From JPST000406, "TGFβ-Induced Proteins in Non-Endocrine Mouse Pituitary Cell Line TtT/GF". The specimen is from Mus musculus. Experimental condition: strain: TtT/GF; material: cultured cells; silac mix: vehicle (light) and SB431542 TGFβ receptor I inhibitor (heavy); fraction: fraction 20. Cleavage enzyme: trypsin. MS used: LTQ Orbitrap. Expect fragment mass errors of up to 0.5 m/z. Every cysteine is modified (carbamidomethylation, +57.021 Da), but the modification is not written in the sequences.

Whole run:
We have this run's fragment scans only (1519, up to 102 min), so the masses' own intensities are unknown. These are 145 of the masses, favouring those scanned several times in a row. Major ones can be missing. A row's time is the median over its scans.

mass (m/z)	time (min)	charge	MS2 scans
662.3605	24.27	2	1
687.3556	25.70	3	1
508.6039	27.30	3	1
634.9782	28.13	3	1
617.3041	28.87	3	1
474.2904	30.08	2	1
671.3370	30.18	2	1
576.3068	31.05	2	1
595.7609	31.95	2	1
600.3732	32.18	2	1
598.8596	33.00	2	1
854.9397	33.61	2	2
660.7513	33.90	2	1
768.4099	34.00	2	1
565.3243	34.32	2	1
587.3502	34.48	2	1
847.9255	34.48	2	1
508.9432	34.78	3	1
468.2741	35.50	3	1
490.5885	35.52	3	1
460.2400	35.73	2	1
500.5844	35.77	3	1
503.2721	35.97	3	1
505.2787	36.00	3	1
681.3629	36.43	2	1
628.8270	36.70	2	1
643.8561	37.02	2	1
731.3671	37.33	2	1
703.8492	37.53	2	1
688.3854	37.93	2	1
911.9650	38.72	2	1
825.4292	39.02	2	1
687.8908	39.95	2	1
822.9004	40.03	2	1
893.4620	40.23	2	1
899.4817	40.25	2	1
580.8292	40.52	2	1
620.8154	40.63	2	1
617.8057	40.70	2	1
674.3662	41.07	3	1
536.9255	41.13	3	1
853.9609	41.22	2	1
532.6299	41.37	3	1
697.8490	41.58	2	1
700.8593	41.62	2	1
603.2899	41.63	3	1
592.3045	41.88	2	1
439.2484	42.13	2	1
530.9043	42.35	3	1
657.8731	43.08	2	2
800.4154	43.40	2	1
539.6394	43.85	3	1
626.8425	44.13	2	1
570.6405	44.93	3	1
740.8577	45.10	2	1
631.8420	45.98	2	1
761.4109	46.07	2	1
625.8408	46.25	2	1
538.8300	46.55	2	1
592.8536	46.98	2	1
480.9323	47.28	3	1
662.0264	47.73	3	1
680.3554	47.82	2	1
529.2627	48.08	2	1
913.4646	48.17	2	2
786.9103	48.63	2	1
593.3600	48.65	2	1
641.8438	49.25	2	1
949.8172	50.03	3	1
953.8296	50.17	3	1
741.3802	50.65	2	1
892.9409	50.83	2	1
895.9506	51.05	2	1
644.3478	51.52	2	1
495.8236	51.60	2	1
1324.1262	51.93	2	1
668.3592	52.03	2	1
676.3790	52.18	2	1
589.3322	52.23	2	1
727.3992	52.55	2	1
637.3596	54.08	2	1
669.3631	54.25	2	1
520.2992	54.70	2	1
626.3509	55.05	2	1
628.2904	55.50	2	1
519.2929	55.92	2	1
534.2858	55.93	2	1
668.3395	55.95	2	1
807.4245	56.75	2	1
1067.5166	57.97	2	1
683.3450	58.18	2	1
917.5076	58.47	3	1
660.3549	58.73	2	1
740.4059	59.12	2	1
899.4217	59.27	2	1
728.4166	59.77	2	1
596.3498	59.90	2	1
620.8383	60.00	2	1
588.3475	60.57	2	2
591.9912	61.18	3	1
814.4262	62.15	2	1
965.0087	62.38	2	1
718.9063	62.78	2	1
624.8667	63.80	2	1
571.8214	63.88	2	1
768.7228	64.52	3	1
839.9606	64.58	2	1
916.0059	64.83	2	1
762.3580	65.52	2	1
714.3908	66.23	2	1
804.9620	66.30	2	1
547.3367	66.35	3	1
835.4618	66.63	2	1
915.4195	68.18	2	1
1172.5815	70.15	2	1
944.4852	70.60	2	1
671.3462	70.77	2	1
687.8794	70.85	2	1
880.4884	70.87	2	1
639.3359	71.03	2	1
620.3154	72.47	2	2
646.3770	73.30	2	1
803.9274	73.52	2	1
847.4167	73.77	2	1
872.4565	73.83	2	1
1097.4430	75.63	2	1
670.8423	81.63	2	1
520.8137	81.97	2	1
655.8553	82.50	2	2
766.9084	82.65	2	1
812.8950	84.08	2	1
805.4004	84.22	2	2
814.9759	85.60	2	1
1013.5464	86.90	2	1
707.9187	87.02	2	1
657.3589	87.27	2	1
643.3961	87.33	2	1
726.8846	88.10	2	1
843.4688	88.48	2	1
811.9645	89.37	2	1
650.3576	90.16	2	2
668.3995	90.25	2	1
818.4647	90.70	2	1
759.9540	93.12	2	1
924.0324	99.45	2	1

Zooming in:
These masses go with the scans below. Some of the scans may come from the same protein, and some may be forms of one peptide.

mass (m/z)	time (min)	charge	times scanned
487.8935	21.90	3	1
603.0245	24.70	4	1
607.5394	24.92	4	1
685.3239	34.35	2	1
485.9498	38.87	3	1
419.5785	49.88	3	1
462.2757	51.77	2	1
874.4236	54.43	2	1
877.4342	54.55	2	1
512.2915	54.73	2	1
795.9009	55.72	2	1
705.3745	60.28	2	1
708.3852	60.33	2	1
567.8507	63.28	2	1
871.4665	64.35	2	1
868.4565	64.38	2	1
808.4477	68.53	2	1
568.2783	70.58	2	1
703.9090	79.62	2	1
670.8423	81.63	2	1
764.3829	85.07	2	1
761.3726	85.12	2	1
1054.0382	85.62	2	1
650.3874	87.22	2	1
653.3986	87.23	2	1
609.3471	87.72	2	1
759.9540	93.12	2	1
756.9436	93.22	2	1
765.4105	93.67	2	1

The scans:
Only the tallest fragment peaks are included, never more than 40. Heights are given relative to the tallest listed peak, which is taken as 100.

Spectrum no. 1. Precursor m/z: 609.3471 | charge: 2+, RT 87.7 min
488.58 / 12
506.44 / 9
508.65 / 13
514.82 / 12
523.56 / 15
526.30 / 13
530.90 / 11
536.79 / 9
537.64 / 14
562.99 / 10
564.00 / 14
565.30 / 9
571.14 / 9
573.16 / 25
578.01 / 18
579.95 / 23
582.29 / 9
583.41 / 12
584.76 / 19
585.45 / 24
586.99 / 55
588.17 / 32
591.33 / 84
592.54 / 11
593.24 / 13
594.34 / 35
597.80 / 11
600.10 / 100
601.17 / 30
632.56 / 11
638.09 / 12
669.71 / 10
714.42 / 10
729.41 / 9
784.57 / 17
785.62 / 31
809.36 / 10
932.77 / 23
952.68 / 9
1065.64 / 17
Proposed peptides:
1. GDLFASTFLIK[Label:13C(6)] (99%)
Protein: Rabankyrin-5 (Ankfy1, Q810B6)
Ion assignments: y9^2+ at 523.56; y4 at 526.30; b6 at 591.33; p-H2O^2+ at 600.10; y6 at 714.42; y7 at 785.62; y8 at 932.77; b9 at 952.68; b10 at 1065.64

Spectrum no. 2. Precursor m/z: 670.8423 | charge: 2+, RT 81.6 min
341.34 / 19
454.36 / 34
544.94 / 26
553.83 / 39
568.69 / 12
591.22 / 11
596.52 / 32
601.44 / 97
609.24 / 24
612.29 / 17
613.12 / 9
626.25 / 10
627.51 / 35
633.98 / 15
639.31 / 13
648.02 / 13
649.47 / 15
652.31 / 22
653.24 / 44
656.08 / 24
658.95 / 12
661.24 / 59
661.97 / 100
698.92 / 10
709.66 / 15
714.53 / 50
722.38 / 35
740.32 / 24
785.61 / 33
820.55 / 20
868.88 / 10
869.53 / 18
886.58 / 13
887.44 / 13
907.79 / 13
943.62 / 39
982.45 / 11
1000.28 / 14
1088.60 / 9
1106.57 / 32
Proposed peptides:
1. SFYGTALFLCR[Label:13C(6)] (99%)
Protein: Fatty acid synthase (Fasn, P19096)
Ion assignments: y2 at 341.34; y3 at 454.36; y9^2+ at 553.83; y4 at 601.44; b6-H2O at 609.24; b6 or y10^2+ at 627.51; p-H2O^2+ at 661.97; y5 at 714.53; b7-H2O at 722.38; b7 at 740.32; y6 at 785.61; b8-H2O or y7-NH3 at 869.53; y7 at 886.58; b8 at 887.44; y8 at 943.62; y9-H2O at 1088.60; y9 at 1106.57

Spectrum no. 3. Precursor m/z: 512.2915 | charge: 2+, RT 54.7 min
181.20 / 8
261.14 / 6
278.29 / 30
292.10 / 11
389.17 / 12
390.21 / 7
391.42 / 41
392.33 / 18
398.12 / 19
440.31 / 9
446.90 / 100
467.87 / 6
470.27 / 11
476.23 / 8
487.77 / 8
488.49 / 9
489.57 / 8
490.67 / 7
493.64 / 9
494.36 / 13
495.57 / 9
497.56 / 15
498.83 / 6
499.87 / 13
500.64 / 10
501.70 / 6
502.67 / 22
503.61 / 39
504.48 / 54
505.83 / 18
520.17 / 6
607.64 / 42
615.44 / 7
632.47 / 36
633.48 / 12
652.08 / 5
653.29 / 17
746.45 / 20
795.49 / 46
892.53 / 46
Proposed peptides:
1. MPYQILPR[Label:13C(6)] (99%)
Protein: Integrin alpha-5 (Itga5, P11688)
Ion assignments: y1 at 181.20; y2-NH3 at 261.14; y2 at 278.29; y3 at 391.42; y7^2+ at 446.90; p-H2O^2+ at 503.61; y4 at 504.48; b4 at 520.17; y5 at 632.47; b6 at 746.45; y6 at 795.49; y7 at 892.53

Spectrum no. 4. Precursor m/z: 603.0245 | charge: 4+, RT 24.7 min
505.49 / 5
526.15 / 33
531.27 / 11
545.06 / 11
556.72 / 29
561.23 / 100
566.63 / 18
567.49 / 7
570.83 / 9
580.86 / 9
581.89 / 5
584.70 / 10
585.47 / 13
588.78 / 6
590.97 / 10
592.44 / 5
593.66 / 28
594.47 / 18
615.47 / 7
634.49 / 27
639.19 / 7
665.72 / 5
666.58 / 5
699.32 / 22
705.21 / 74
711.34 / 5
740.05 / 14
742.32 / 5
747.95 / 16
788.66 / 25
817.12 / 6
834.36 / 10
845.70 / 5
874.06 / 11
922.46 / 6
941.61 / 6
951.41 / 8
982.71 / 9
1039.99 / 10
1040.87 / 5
Proposed peptides:
1. APKPDGPGGGPGGSHMGGNYGDDRR (99%)
Protein: RNA-binding protein FUS (Fus, P56959)
Ion assignments: y15^3+ at 526.15; y16^3+ at 545.06; y4 at 561.23; b14^2+ at 566.63; y10^2+ at 570.83; y20^3+ at 634.49; y22^3+ at 705.21; y13^2+ at 711.34; y14^2+ at 740.05; y23^3+ at 747.95; y15^2+ at 788.66; b10 at 834.36; y18^2+ at 874.06; y19^2+ at 922.46; b22^2+ at 982.71; b23^2+ at 1039.99

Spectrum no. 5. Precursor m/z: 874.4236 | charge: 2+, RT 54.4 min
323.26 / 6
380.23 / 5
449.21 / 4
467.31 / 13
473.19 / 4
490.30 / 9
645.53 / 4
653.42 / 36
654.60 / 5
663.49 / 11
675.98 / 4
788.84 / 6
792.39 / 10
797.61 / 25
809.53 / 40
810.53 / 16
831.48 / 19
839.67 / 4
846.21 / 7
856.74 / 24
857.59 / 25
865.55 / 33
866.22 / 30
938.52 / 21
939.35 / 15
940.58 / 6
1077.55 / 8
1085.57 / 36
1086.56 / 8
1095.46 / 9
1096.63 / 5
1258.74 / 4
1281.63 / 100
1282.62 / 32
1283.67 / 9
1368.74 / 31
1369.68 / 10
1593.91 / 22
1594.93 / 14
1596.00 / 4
Proposed peptides:
1. GPPQSPVFEGVYNNSR (99%)
Protein: Ataxin-2-like protein (Atxn2l, Q7TQH0)
Ion assignments: b4 at 380.23; b5-H2O at 449.21; b5 at 467.31; y4-NH3 at 473.19; y4 at 490.30; b7-H2O at 645.53; y5 at 653.42; y5 isotope at 654.60; b7 at 663.49; y12-H2O^2+ at 675.98; y7-NH3 or b8-H2O at 792.39; y14^2+ at 797.61; y7 at 809.53; b8 at 810.53; y15^2+ at 846.21; p-H2O^2+ at 865.55; y8 at 938.52; y8 isotope at 939.35; b11-H2O at 1077.55; y9 at 1085.57; y9 isotope at 1086.56; b11 at 1095.46; b11 isotope at 1096.63; b12 at 1258.74; y11 at 1281.63; y11 isotope at 1282.62; y12 at 1368.74; y12 isotope at 1369.68; y14 at 1593.91; y14 isotope at 1594.93

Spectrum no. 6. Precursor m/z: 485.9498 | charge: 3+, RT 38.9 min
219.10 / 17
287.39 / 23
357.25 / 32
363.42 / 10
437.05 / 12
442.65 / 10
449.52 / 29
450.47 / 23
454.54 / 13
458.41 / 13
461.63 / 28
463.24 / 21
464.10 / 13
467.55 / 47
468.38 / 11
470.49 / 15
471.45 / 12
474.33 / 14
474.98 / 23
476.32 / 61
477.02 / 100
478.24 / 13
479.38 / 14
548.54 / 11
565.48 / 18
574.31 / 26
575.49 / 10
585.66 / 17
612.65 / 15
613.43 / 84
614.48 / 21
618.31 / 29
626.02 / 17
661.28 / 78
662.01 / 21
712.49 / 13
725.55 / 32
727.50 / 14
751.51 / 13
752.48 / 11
Proposed peptides:
1. K[Label:13C(6)]AVLFCLSEDK[Label:13C(6)]K[Label:13C(6)] (98%)
Protein: Cofilin-1 (Cfl1, P18760)
Ion assignments: y2 at 287.39; b6^2+ at 363.42; b8-H2O^2+ at 454.54; b8^2+ at 463.24; b5-NH3 at 548.54; b5 at 565.48; b10^2+ at 585.66; y5 at 618.31; y10^2+ at 626.02; y11^2+ at 661.28; b6 at 725.55

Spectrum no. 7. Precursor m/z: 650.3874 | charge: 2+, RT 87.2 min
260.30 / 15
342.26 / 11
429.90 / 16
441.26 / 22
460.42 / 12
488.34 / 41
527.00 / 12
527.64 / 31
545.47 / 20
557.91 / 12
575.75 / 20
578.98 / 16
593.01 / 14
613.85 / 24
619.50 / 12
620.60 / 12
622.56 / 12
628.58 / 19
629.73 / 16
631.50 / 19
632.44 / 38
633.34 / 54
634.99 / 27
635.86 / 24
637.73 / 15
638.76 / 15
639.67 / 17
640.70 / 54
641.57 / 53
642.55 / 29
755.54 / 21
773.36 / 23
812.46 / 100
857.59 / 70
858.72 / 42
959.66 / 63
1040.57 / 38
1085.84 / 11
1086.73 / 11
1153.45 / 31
Proposed peptides:
1. GAVLFGLDPAVIK (99%)
Protein: Heat shock 70 kDa protein 12A (Hspa12a, Q8K0U4)
Ion assignments: y2 at 260.30; y3-NH3 at 342.26; a5 at 460.42; b5 at 488.34; y5 at 527.64; b6 at 545.47; y7 at 755.54; b8 at 773.36; y8 at 812.46; y9 at 959.66; b11 at 1040.57

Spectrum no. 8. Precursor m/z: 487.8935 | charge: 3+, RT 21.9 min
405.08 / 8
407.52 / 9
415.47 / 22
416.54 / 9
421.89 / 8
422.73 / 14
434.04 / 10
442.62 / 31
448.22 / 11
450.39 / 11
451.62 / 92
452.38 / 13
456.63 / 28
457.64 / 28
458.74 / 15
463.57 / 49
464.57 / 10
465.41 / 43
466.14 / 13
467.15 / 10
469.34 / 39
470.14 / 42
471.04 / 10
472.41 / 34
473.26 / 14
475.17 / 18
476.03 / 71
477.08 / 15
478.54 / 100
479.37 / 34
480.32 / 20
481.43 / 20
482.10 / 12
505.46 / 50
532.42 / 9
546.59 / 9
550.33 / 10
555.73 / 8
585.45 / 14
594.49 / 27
Proposed peptides: no confident match

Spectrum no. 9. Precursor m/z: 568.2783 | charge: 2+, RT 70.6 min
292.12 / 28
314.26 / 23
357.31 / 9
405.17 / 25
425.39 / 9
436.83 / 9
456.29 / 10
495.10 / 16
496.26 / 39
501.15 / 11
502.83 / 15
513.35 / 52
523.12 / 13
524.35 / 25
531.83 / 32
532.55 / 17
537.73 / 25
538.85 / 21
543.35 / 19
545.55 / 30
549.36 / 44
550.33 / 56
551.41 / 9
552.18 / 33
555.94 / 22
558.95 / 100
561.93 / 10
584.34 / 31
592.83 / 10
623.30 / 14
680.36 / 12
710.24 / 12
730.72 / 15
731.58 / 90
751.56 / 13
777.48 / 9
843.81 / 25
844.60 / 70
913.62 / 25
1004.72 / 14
Proposed peptides:
1. MCLFAGFQR[Label:13C(6)] (99%)
Protein: Heterogeneous nuclear ribonucleoprotein U (Hnrnpu, Q8VEK3)
Ion assignments: b2 at 292.12; b3 at 405.17; y3 at 456.29; y4-NH3 at 496.26; y8^2+ at 502.83; y4 at 513.35; b4 at 552.18; p-H2O^2+ at 558.95; y5 at 584.34; b5 at 623.30; b6 at 680.36; y6 at 731.58; y7 at 844.60

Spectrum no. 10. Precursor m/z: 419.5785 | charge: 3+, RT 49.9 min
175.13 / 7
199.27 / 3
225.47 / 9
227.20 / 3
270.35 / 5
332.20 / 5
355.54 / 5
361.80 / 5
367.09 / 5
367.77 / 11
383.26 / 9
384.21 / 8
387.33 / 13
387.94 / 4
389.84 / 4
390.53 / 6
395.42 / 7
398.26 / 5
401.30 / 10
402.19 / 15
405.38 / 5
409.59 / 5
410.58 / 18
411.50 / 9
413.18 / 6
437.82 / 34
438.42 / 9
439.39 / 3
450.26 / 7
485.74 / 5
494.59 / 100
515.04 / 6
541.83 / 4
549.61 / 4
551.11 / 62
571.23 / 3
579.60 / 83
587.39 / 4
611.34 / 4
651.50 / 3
Proposed peptides:
1. VGIITWHPTAR[Label:13C(6)] (99%)
Protein: Coronin-1B (Coro1b, Q9WUM3)
Ion assignments: y9^3+ at 367.77; b4 at 383.26; y6^2+ at 387.33; y7^2+ at 437.82; y4 at 450.26; y8^2+ at 494.59; y9^2+ at 551.11; y10^2+ at 579.60; y5 at 587.39

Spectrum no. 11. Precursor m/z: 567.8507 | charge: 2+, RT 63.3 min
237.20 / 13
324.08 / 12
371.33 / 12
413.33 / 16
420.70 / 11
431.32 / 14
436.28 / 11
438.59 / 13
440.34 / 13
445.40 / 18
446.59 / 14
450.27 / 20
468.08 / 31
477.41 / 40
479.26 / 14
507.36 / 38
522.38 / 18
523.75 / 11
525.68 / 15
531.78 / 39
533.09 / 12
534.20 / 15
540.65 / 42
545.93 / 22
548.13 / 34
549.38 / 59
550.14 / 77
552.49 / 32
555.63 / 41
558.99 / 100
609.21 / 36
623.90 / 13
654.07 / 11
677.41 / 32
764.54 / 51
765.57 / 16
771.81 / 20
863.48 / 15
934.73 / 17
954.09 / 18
Proposed peptides:
1. SLAVSGLGVIGR[Label:13C(6)] (99%)
Protein: DNA topoisomerase 2-beta (Top2b, Q64511)
Ion assignments: b4 at 371.33; y4 at 450.27; y10^2+ at 468.08; y5 at 507.36; p-H2O^2+ at 558.99; y7 at 677.41; y8 at 764.54; y8 isotope at 765.57; y9 at 863.48

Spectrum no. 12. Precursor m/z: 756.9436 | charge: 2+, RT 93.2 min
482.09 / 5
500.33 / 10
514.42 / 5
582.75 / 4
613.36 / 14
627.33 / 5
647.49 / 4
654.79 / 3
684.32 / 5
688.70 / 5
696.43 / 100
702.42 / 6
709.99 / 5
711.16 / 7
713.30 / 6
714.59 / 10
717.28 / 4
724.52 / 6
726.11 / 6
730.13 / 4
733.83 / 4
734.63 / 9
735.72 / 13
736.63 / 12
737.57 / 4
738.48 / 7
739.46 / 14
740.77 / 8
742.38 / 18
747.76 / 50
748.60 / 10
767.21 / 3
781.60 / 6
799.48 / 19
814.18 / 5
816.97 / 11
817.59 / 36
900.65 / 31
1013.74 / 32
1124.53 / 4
Proposed peptides:
1. ALDTVLFGPPLLTR (90%)
Protein: Stromal interaction molecule 1 (Stim1, P70302)
Ion assignments: b5 at 500.33; b6 at 613.36; y6 at 696.43; b7-H2O at 742.38; p-H2O^2+ at 747.76; b8-H2O at 799.48; b8 at 817.59; y8 at 900.65; y9 at 1013.74; b11 at 1124.53

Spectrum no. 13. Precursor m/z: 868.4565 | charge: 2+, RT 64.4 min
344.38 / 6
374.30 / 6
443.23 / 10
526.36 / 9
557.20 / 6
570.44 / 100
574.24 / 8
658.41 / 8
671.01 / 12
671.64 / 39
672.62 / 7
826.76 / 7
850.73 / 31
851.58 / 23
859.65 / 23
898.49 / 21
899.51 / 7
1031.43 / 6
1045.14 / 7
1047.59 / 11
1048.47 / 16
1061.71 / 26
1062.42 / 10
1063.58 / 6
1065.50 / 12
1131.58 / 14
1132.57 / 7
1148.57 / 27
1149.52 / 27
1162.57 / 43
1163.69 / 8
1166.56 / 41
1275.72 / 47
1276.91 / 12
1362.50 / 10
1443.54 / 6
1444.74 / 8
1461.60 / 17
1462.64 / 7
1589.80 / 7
Proposed peptides:
1. CNSVLTYNLTPVVQK (99%)
Protein: Lysosome-associated membrane glycoprotein 2 (Lamp2, P17047)
Ion assignments: y3 at 374.30; b4-H2O at 443.23; b5-NH3 at 557.20; y5 at 570.44; b5 at 574.24; b6-NH3 at 658.41; y6 at 671.64; y6 isotope at 672.62; p-H2O^2+ at 859.65; y8 at 898.49; y8 isotope at 899.51; b9-H2O at 1047.59; b9-NH3 at 1048.47; y9 at 1061.71; b9 at 1065.50; b10-H2O at 1148.57; b10-NH3 at 1149.52; y10 at 1162.57; y10 isotope at 1163.69; b10 at 1166.56; y11 at 1275.72; y11 isotope at 1276.91; b12 at 1362.50; b13 or y13 at 1461.60; b14 at 1589.80

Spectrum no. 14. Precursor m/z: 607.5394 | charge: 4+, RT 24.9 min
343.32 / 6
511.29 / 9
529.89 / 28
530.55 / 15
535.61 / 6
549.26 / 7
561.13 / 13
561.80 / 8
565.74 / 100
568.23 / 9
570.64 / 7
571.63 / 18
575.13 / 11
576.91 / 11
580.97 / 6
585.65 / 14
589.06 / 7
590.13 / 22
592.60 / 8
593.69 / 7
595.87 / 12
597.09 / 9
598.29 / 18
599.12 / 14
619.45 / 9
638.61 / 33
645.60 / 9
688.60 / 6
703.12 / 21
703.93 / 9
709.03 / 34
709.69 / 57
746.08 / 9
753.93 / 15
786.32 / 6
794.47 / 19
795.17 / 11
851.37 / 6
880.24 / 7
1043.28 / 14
Proposed peptides:
1. APK[Label:13C(6)]PDGPGGGPGGSHMGGNYGDDR[Label:13C(6)]R[Label:13C(6)] (99%)
Protein: RNA-binding protein FUS (Fus, P56959)
Ion assignments: y2 at 343.32; y9^2+ at 511.29; y16^3+ at 549.26; y17^3+ at 568.23; y10^2+ at 576.91; b15^2+ or y20^3+ at 638.61; y11^2+ at 645.60; y14^2+ at 746.08; y23^3+ at 753.93; y15^2+ at 794.47; y17^2+ at 851.37; y18^2+ at 880.24; b23^2+ at 1043.28

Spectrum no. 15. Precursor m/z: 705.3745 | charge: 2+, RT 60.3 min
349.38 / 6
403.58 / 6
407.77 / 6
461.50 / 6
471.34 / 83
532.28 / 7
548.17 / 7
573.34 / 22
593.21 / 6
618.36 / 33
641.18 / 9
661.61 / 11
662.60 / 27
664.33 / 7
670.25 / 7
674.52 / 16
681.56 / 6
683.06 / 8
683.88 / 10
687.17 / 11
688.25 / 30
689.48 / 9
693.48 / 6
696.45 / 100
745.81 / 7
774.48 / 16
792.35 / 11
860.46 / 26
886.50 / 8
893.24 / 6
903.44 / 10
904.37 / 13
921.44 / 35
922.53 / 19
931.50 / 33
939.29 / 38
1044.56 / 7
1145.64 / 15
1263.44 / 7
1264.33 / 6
Proposed peptides:
1. TYTIANQFPLNK (99%)
Protein: Phenylalanine--tRNA ligase beta subunit (Farsb, Q9WUA2)
Ion assignments: y4 at 471.34; b5-H2O at 532.28; y10^2+ at 573.34; y5 at 618.36; b6 at 664.33; p-H2O^2+ at 696.45; b7-H2O at 774.48; b7 at 792.35; y7 at 860.46; b8-H2O at 921.44; b8-H2O isotope at 922.53; y8 at 931.50; b8 at 939.29; y9 at 1044.56; y10 at 1145.64

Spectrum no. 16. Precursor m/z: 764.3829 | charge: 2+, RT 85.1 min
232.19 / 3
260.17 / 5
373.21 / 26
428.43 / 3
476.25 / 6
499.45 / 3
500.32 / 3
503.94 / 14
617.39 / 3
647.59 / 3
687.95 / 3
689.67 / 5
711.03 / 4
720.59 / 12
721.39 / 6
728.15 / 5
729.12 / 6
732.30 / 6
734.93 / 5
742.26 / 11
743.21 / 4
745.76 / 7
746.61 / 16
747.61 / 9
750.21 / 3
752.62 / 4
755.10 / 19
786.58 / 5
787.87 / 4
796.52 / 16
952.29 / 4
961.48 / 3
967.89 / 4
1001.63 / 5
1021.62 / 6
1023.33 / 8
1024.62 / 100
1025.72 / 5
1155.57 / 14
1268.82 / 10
Proposed peptides:
1. CVLMPMPSLGFNR[Label:13C(6)] (85%)
Protein: Protein YIPF4 (Yipf4, Q8C407)
Ion assignments: a2 at 232.19; b2 at 260.17; b3 at 373.21; a4 at 476.25; y4 at 499.45; y9-H2O^2+ at 503.94; b6 at 732.30; p-H2O^2+ at 755.10; y7 at 796.52; a9 at 1001.63; y9 at 1024.62; y9 isotope at 1025.72; y10 at 1155.57; y11 at 1268.82

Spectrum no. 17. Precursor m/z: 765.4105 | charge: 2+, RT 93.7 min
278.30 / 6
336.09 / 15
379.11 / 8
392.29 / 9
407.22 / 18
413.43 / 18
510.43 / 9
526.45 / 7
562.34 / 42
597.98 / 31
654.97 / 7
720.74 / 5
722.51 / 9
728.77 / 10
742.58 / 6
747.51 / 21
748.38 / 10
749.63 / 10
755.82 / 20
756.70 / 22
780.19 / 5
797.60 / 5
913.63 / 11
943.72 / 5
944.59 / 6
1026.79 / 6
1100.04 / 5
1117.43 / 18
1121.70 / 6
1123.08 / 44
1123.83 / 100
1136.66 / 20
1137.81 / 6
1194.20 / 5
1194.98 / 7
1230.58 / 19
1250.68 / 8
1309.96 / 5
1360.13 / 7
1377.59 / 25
Proposed peptides:
1. GYDAPLCNLILFK[Label:13C(6)] (99%)
Protein: Long-chain-fatty-acid--CoA ligase 4 (Acsl4, Q9QUJ7)
Ion assignments: b3 at 336.09; a4 at 379.11; b4 at 407.22; y3 at 413.43; y4 at 526.45; y9^2+ at 562.34; y10^2+ at 597.98; p-H2O^2+ at 756.70; y7 at 913.63; y8 at 1026.79; b10 at 1117.43; y9 at 1123.83; y10 at 1194.98; b11 at 1230.58; y11 at 1309.96; b12 at 1377.59

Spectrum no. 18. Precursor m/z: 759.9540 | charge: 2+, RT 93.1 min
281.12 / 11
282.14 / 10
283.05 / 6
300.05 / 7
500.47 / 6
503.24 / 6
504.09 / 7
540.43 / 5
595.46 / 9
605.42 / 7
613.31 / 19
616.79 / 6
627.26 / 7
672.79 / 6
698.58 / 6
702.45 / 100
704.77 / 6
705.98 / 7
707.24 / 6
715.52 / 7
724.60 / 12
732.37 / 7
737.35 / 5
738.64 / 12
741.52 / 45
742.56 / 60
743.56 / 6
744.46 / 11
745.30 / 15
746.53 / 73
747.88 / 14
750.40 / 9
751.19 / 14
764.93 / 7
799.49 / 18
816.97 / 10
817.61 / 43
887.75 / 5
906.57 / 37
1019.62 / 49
Compared with scan 12, the neutral mass is about 6.02 Da heavier. Recurring here: that scan's b6 and b8. Shifted by that mass: that scan's y6 to 702.45, y8 to 906.57, y9 to 1019.62.
Proposed peptides:
1. ALDTVLFGPPLLTR[Label:13C(6)] (99%)
Protein: Stromal interaction molecule 1 (Stim1, P70302)
Ion assignments: y2 or b3-H2O at 282.14; b3 at 300.05; b6-H2O at 595.46; y5 at 605.42; b6 at 613.31; y6 at 702.45; y13-H2O^2+ at 715.52; y13^2+ at 724.60; a7 at 732.37; p-H2O^2+ at 751.19; b8-H2O at 799.49; b8 at 817.61; y8 at 906.57; y9 at 1019.62

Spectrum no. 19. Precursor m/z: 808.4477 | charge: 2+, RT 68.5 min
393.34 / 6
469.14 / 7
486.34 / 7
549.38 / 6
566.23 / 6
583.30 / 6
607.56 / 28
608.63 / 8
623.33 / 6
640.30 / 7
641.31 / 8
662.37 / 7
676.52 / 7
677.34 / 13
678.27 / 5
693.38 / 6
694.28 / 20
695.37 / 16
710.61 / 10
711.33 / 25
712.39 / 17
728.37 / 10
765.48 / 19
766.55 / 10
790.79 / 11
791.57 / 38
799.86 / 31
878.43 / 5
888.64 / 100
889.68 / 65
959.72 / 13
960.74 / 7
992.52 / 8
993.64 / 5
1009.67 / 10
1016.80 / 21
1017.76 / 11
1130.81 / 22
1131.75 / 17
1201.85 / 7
Proposed peptides:
1. GNENANGAPAITLLVR[Label:13C(6)] (99%)
Protein: FACT complex subunit SPT16 (Supt16h, Q920B9)
Ion assignments: y3 at 393.34; b5-NH3 at 469.14; b5 at 486.34; y11^2+ at 566.23; b6-NH3 at 583.30; y5 at 607.56; y5 isotope at 608.63; b7-NH3 at 640.30; b8-NH3 at 711.33; b8 at 728.37; y7 at 791.57; p-H2O^2+ at 799.86; b10-H2O at 878.43; y8 at 888.64; y8 isotope at 889.68; y9 at 959.72; y9 isotope at 960.74; b11-NH3 at 992.52; b11-NH3 isotope at 993.64; b11 at 1009.67; y10 at 1016.80; y10 isotope at 1017.76; y11 at 1130.81; y11 isotope at 1131.75; y12 at 1201.85

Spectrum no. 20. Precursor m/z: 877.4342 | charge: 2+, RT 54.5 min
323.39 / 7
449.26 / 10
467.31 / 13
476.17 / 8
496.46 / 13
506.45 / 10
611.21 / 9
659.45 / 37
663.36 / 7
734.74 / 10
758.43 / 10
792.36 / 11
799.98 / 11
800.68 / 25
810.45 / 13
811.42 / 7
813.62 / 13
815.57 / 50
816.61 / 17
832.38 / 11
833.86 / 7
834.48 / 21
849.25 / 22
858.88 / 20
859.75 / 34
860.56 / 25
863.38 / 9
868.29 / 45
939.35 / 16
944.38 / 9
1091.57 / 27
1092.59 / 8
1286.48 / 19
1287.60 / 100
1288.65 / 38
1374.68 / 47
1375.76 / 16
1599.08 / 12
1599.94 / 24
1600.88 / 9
Against scan 5, the neutral mass is about 6.02 Da heavier. The peaks in common include scan 5's b5, b7 and b8. Moved by the same mass: scan 5's y4 to 496.46, y5 to 659.45, y7 to 815.57, y8 to 944.38, y9 to 1091.57.
Proposed peptides:
1. GPPQSPVFEGVYNNSR[Label:13C(6)] (99%)
Protein: Ataxin-2-like protein (Atxn2l, Q7TQH0)
Ion assignments: b5-H2O at 449.26; b5 at 467.31; y4 at 496.46; y5 at 659.45; b7 at 663.36; y6 at 758.43; b8-H2O at 792.36; y14^2+ at 800.68; b8 at 810.45; b8 isotope at 811.42; y7 at 815.57; y7 isotope at 816.61; y15^2+ at 849.25; p-H2O^2+ at 868.29; b9 at 939.35; y8 at 944.38; y9 at 1091.57; y9 isotope at 1092.59; y11 at 1287.60; y11 isotope at 1288.65; y12 at 1374.68; y12 isotope at 1375.76; y14 at 1599.94; y14 isotope at 1600.88

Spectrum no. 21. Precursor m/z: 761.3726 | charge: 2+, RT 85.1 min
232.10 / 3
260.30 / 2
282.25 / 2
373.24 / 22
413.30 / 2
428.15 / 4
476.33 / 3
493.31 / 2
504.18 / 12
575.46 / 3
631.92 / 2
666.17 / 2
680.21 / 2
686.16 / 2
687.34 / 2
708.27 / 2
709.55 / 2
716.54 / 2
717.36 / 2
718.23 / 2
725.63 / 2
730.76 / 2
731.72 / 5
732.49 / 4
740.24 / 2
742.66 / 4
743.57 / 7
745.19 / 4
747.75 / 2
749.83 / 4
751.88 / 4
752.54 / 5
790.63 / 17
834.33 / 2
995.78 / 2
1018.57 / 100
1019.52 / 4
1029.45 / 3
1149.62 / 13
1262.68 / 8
Compared with scan 16, the neutral mass is about 6.02 Da lighter. Shared peaks include scan 16's b2 and b3. Shifted by that mass: that scan's y4 to 493.31, y7 to 790.63, y9 to 1018.57, y10 to 1149.62, y11 to 1262.68.
Proposed peptides:
1. CVLMPMPSLGFNR (90%)
Protein: Protein YIPF4 (Yipf4, Q8C407)
Ion assignments: a2 at 232.10; b2 at 260.30; b3 at 373.24; y4 at 493.31; b4 at 504.18; y10^2+ at 575.46; y11^2+ at 631.92; p-H2O^2+ at 752.54; y7 at 790.63; y9 at 1018.57; y9 isotope at 1019.52; b9 at 1029.45; y10 at 1149.62; y11 at 1262.68

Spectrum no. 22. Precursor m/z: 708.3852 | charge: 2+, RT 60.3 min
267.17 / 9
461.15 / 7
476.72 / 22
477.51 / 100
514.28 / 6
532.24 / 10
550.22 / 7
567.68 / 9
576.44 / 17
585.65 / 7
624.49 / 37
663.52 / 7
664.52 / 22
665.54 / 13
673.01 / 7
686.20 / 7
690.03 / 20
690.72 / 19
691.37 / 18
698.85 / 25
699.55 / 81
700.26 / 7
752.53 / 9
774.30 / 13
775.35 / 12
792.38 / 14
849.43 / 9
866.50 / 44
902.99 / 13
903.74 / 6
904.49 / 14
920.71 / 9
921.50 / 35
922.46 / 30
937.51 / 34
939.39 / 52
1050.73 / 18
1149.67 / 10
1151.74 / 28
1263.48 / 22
Compared with scan 15, the neutral mass is about 6.02 Da heavier. The peaks in common include scan 15's b6, b7 and b8. Moved by the same mass: that scan's y4 to 477.51, y5 to 624.49, y7 to 866.50, y8 to 937.51, y9 to 1050.73.
Proposed peptides:
1. TYTIANQFPLNK[Label:13C(6)] (99%)
Protein: Phenylalanine--tRNA ligase beta subunit (Farsb, Q9WUA2)
Ion assignments: y2 at 267.17; b4-H2O at 461.15; y4 at 477.51; b5-H2O at 532.24; b5 at 550.22; y10^2+ at 576.44; y5 at 624.49; b6 at 664.52; p-H2O^2+ at 699.55; p-NH3^2+ at 700.26; y6 at 752.53; b7-H2O at 774.30; b7 at 792.38; y7-NH3 at 849.43; y7 at 866.50; b8-H2O at 921.50; y8 at 937.51; b8 at 939.39; y9 at 1050.73; b10 at 1149.67; y10 at 1151.74; b11 at 1263.48

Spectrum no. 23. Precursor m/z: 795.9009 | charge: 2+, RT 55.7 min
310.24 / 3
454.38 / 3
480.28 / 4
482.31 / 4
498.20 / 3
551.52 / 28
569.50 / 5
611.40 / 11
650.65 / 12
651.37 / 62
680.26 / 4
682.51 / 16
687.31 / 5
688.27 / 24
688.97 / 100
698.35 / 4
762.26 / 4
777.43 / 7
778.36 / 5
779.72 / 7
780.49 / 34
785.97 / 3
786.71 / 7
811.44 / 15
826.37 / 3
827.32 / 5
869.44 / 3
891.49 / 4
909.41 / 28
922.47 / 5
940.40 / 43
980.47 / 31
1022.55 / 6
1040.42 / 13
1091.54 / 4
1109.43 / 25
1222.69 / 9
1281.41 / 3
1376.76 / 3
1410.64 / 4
Proposed peptides:
1. LLAALEAEEPEDER[Label:13C(6)] (99%)
Protein: Heterogeneous nuclear ribonucleoprotein U-like protein 1 (Hnrnpul1, Q8VDM6)
Ion assignments: y2 at 310.24; a5 at 454.38; b5 at 482.31; b6 at 611.40; y5 at 651.37; b7 at 682.51; y6-H2O at 762.26; y6 at 780.49; b8 at 811.44; y7-H2O at 891.49; y7 at 909.41; b9-H2O at 922.47; b9 at 940.40; y8 at 980.47; y9-H2O at 1091.54; y9 at 1109.43; y10 at 1222.69; b13 at 1410.64

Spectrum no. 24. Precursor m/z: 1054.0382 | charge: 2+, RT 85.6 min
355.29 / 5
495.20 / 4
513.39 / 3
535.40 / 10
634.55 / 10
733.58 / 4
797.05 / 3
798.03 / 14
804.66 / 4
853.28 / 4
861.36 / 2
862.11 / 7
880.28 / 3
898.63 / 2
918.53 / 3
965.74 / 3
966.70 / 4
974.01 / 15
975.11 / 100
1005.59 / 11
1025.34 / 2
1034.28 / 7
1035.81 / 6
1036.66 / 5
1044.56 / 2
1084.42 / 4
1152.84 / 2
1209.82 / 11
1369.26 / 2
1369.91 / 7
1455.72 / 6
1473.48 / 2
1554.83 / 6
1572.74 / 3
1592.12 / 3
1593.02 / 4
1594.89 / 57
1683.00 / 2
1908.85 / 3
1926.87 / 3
Proposed peptides:
1. GTPEQPQCGFSNAVVQILR[Label:13C(6)] (99%)
Protein: Glutaredoxin-related protein 5, mitochondrial (Glrx5, Q80Y14)
Ion assignments: b5-H2O at 495.20; b5 at 513.39; y4 at 535.40; y5 at 634.55; y6 at 733.58; y14^2+ at 798.03; y7 at 804.66; y15^2+ at 862.11; b8-H2O at 880.28; b8 at 898.63; y8 at 918.53; y17^2+ at 975.11; y9 at 1005.59; b10-H2O at 1084.42; y10 at 1152.84; y11 at 1209.82; y12 at 1369.91; b14-H2O at 1455.72; b15-H2O at 1554.83; b15 at 1572.74; y14 at 1594.89; b16-H2O at 1683.00; b18-H2O at 1908.85; b18 at 1926.87

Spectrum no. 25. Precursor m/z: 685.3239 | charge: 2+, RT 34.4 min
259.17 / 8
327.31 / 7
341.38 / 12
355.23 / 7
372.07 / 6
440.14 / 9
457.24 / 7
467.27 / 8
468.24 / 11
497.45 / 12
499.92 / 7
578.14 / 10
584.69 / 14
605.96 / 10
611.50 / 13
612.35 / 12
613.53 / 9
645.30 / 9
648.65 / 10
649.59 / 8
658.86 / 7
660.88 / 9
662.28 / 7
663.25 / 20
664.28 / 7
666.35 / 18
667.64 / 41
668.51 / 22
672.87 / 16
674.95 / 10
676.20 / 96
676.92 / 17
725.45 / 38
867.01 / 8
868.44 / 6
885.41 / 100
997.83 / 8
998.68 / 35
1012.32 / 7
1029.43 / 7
Proposed peptides:
1. SNGLICGGNGVCR[Label:13C(6)] (99%)
Protein: Integrin beta-1 (Itgb1, P09055)
Ion assignments: b3 at 259.17; y2 at 341.38; b4-NH3 at 355.23; b5-H2O at 467.27; b5-NH3 at 468.24; y4 at 497.45; y9^2+ at 499.92; y5 at 611.50; b6 at 645.30; p-H2O^2+ at 676.20; y7 at 725.45; y8-NH3 at 868.44; y8 at 885.41; y9 at 998.68; b11 at 1029.43

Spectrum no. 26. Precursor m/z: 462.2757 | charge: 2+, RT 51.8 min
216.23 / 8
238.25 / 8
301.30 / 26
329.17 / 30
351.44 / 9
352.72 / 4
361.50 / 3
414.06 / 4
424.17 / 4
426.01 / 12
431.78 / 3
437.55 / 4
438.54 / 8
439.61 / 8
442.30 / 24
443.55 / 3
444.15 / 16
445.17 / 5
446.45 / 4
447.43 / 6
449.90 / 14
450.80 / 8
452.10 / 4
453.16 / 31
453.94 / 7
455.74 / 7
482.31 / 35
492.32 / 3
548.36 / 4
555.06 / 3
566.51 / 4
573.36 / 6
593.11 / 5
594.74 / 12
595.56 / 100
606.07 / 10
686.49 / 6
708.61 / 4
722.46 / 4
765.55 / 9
Proposed peptides:
1. TGGIIMLGR[Label:13C(6)] (99%)
Protein: Acetoacetyl-CoA synthetase (Aacs, Q9D2R0)
Ion assignments: b3 at 216.23; y2 at 238.25; a4 at 301.30; b4 at 329.17; y3 at 351.44; b5 at 442.30; p-H2O^2+ at 453.16; y4 at 482.31; b6 at 573.36; y5 at 595.56; b7 at 686.49; y6 at 708.61; y7 at 765.55

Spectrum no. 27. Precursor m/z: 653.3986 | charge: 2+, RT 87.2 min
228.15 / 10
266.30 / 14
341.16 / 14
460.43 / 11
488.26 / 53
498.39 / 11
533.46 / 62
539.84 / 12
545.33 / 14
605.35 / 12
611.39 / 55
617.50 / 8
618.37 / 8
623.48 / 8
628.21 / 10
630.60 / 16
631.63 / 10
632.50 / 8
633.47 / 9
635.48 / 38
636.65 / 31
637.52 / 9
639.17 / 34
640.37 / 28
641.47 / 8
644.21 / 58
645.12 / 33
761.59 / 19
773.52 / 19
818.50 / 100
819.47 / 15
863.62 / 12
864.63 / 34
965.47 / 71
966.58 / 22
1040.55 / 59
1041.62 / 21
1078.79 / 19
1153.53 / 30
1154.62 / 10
Relative to scan 7, this peptide measures about 6.02 Da heavier. The peaks in common include that scan's b5, b6, b8 and b11. Shifted by that mass: that scan's y2 to 266.30, y5 to 533.46, y7 to 761.59, y8 to 818.50, y9 to 965.47.
Proposed peptides:
1. GAVLFGLDPAVIK[Label:13C(6)] (99%)
Protein: Heat shock 70 kDa protein 12A (Hspa12a, Q8K0U4)
Ion assignments: b3 at 228.15; y2 at 266.30; b4 at 341.16; a5 at 460.43; b5 at 488.26; y5 at 533.46; y10^2+ at 539.84; b6 at 545.33; p-H2O^2+ at 644.21; y7 at 761.59; b8 at 773.52; y8 at 818.50; y8 isotope at 819.47; y9 at 965.47; y9 isotope at 966.58; b11 at 1040.55; b11 isotope at 1041.62; y10 at 1078.79; b12 at 1153.53; b12 isotope at 1154.62

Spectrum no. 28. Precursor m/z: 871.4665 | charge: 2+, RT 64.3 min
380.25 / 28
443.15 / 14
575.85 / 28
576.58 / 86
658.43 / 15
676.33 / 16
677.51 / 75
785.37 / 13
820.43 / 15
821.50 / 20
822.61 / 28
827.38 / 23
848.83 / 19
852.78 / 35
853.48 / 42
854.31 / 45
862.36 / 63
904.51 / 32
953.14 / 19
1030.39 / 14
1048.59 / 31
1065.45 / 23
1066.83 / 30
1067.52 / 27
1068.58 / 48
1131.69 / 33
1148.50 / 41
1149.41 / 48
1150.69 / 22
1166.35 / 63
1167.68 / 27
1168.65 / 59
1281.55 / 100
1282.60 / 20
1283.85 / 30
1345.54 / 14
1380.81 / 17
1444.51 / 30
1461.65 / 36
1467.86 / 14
Relative to scan 13, the neutral mass is about 6.02 Da heavier. The peaks in common include that scan's b9 and b10. Moved by the same mass: scan 13's y3 to 380.25, y5 to 576.58, y6 to 677.51, y8 to 904.51, y9 to 1067.52.
Proposed peptides:
1. CNSVLTYNLTPVVQK[Label:13C(6)] (99%)
Protein: Lysosome-associated membrane glycoprotein 2 (Lamp2, P17047)
Ion assignments: y3 at 380.25; b4-H2O at 443.15; y10-H2O^2+ at 575.85; y5 at 576.58; b6-NH3 at 658.43; y6 at 677.51; b7-H2O at 820.43; b7-NH3 at 821.50; p-H2O^2+ at 862.36; y8 at 904.51; b9 at 1065.45; y9 at 1067.52; b10-H2O at 1148.50; y10-H2O at 1150.69; b10 at 1166.35; y10 at 1168.65; y11 at 1281.55; y11 isotope at 1282.60; b12-NH3 at 1345.54; y12 at 1380.81; b13 at 1461.65; y13 at 1467.86

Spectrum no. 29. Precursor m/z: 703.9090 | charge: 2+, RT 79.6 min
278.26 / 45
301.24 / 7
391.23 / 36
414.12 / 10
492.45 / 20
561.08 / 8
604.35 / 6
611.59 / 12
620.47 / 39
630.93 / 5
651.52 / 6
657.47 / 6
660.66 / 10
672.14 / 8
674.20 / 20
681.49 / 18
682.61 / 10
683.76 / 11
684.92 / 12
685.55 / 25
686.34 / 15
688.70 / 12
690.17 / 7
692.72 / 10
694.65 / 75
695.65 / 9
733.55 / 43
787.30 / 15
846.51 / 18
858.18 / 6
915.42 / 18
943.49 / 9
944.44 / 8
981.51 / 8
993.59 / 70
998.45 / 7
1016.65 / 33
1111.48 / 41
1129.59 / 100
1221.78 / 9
Proposed peptides:
1. GQDIFIIQTIPR[Label:13C(6)] (99%)
Protein: Phosphoribosyl pyrophosphate synthase-associated protein 1 (Prpsap1, Q9D0M1)
Ion assignments: y2 at 278.26; b3 at 301.24; y3 at 391.23; b4 at 414.12; y4 at 492.45; b5 at 561.08; y10^2+ at 611.59; y5 at 620.47; b6-NH3 at 657.47; b6 at 674.20; p-H2O^2+ at 694.65; y6 at 733.55; b7 at 787.30; y7 at 846.51; b8 at 915.42; y8 at 993.59; b9-H2O at 998.45; b9 at 1016.65; b10-H2O at 1111.48; b10 at 1129.59; y10 at 1221.78

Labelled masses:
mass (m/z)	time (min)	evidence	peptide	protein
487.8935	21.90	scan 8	not assigned	-
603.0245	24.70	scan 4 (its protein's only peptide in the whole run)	APKPDGPGGGPGGSHMGGNYGDDRR	Fus (rests on one peptide)
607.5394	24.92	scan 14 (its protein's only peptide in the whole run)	APK[Label:13C(6)]PDGPGGGPGGSHMGGNYGDDR[Label:13C(6)]R[Label:13C(6)]	Fus (rests on one peptide)
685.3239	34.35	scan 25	SNGLICGGNGVCR[Label:13C(6)]	Itgb1
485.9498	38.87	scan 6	K[Label:13C(6)]AVLFCLSEDK[Label:13C(6)]K[Label:13C(6)]	Cfl1
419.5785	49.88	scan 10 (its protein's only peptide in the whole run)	VGIITWHPTAR[Label:13C(6)]	Coro1b (rests on one peptide)
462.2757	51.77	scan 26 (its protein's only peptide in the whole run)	TGGIIMLGR[Label:13C(6)]	Aacs (rests on one peptide)
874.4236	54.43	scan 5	GPPQSPVFEGVYNNSR	Atxn2l
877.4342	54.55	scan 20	GPPQSPVFEGVYNNSR[Label:13C(6)]	Atxn2l
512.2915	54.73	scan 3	MPYQILPR[Label:13C(6)]	Itga5
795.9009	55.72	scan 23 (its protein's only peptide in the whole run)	LLAALEAEEPEDER[Label:13C(6)]	Hnrnpul1 (rests on one peptide)
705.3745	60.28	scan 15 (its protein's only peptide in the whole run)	TYTIANQFPLNK	Farsb (rests on one peptide)
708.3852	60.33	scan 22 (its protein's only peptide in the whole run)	TYTIANQFPLNK[Label:13C(6)]	Farsb (rests on one peptide)
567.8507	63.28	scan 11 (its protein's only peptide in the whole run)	SLAVSGLGVIGR[Label:13C(6)]	Top2b (rests on one peptide)
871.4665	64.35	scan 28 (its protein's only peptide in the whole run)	CNSVLTYNLTPVVQK[Label:13C(6)]	Lamp2 (rests on one peptide)
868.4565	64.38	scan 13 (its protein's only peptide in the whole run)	CNSVLTYNLTPVVQK	Lamp2 (rests on one peptide)
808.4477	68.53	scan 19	GNENANGAPAITLLVR[Label:13C(6)]	Supt16h
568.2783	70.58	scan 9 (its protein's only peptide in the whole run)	MCLFAGFQR[Label:13C(6)]	Hnrnpu (rests on one peptide)
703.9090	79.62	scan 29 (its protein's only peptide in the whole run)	GQDIFIIQTIPR[Label:13C(6)]	Prpsap1 (rests on one peptide)
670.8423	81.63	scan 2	SFYGTALFLCR[Label:13C(6)]	Fasn
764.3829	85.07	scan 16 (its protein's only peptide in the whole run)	CVLMPMPSLGFNR[Label:13C(6)]	Yipf4 (rests on one peptide)
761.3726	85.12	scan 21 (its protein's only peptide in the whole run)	CVLMPMPSLGFNR	Yipf4 (rests on one peptide)
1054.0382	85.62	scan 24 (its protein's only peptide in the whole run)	GTPEQPQCGFSNAVVQILR[Label:13C(6)]	Glrx5 (rests on one peptide)
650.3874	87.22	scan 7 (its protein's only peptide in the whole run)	GAVLFGLDPAVIK	Hspa12a (rests on one peptide)
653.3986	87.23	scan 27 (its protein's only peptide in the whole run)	GAVLFGLDPAVIK[Label:13C(6)]	Hspa12a (rests on one peptide)
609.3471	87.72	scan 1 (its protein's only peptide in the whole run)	GDLFASTFLIK[Label:13C(6)]	Ankfy1 (rests on one peptide)
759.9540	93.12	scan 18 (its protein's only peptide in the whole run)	ALDTVLFGPPLLTR[Label:13C(6)]	Stim1 (rests on one peptide)
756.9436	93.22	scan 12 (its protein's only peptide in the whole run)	ALDTVLFGPPLLTR	Stim1 (rests on one peptide)
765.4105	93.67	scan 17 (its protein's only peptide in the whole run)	GYDAPLCNLILFK[Label:13C(6)]	Acsl4 (rests on one peptide)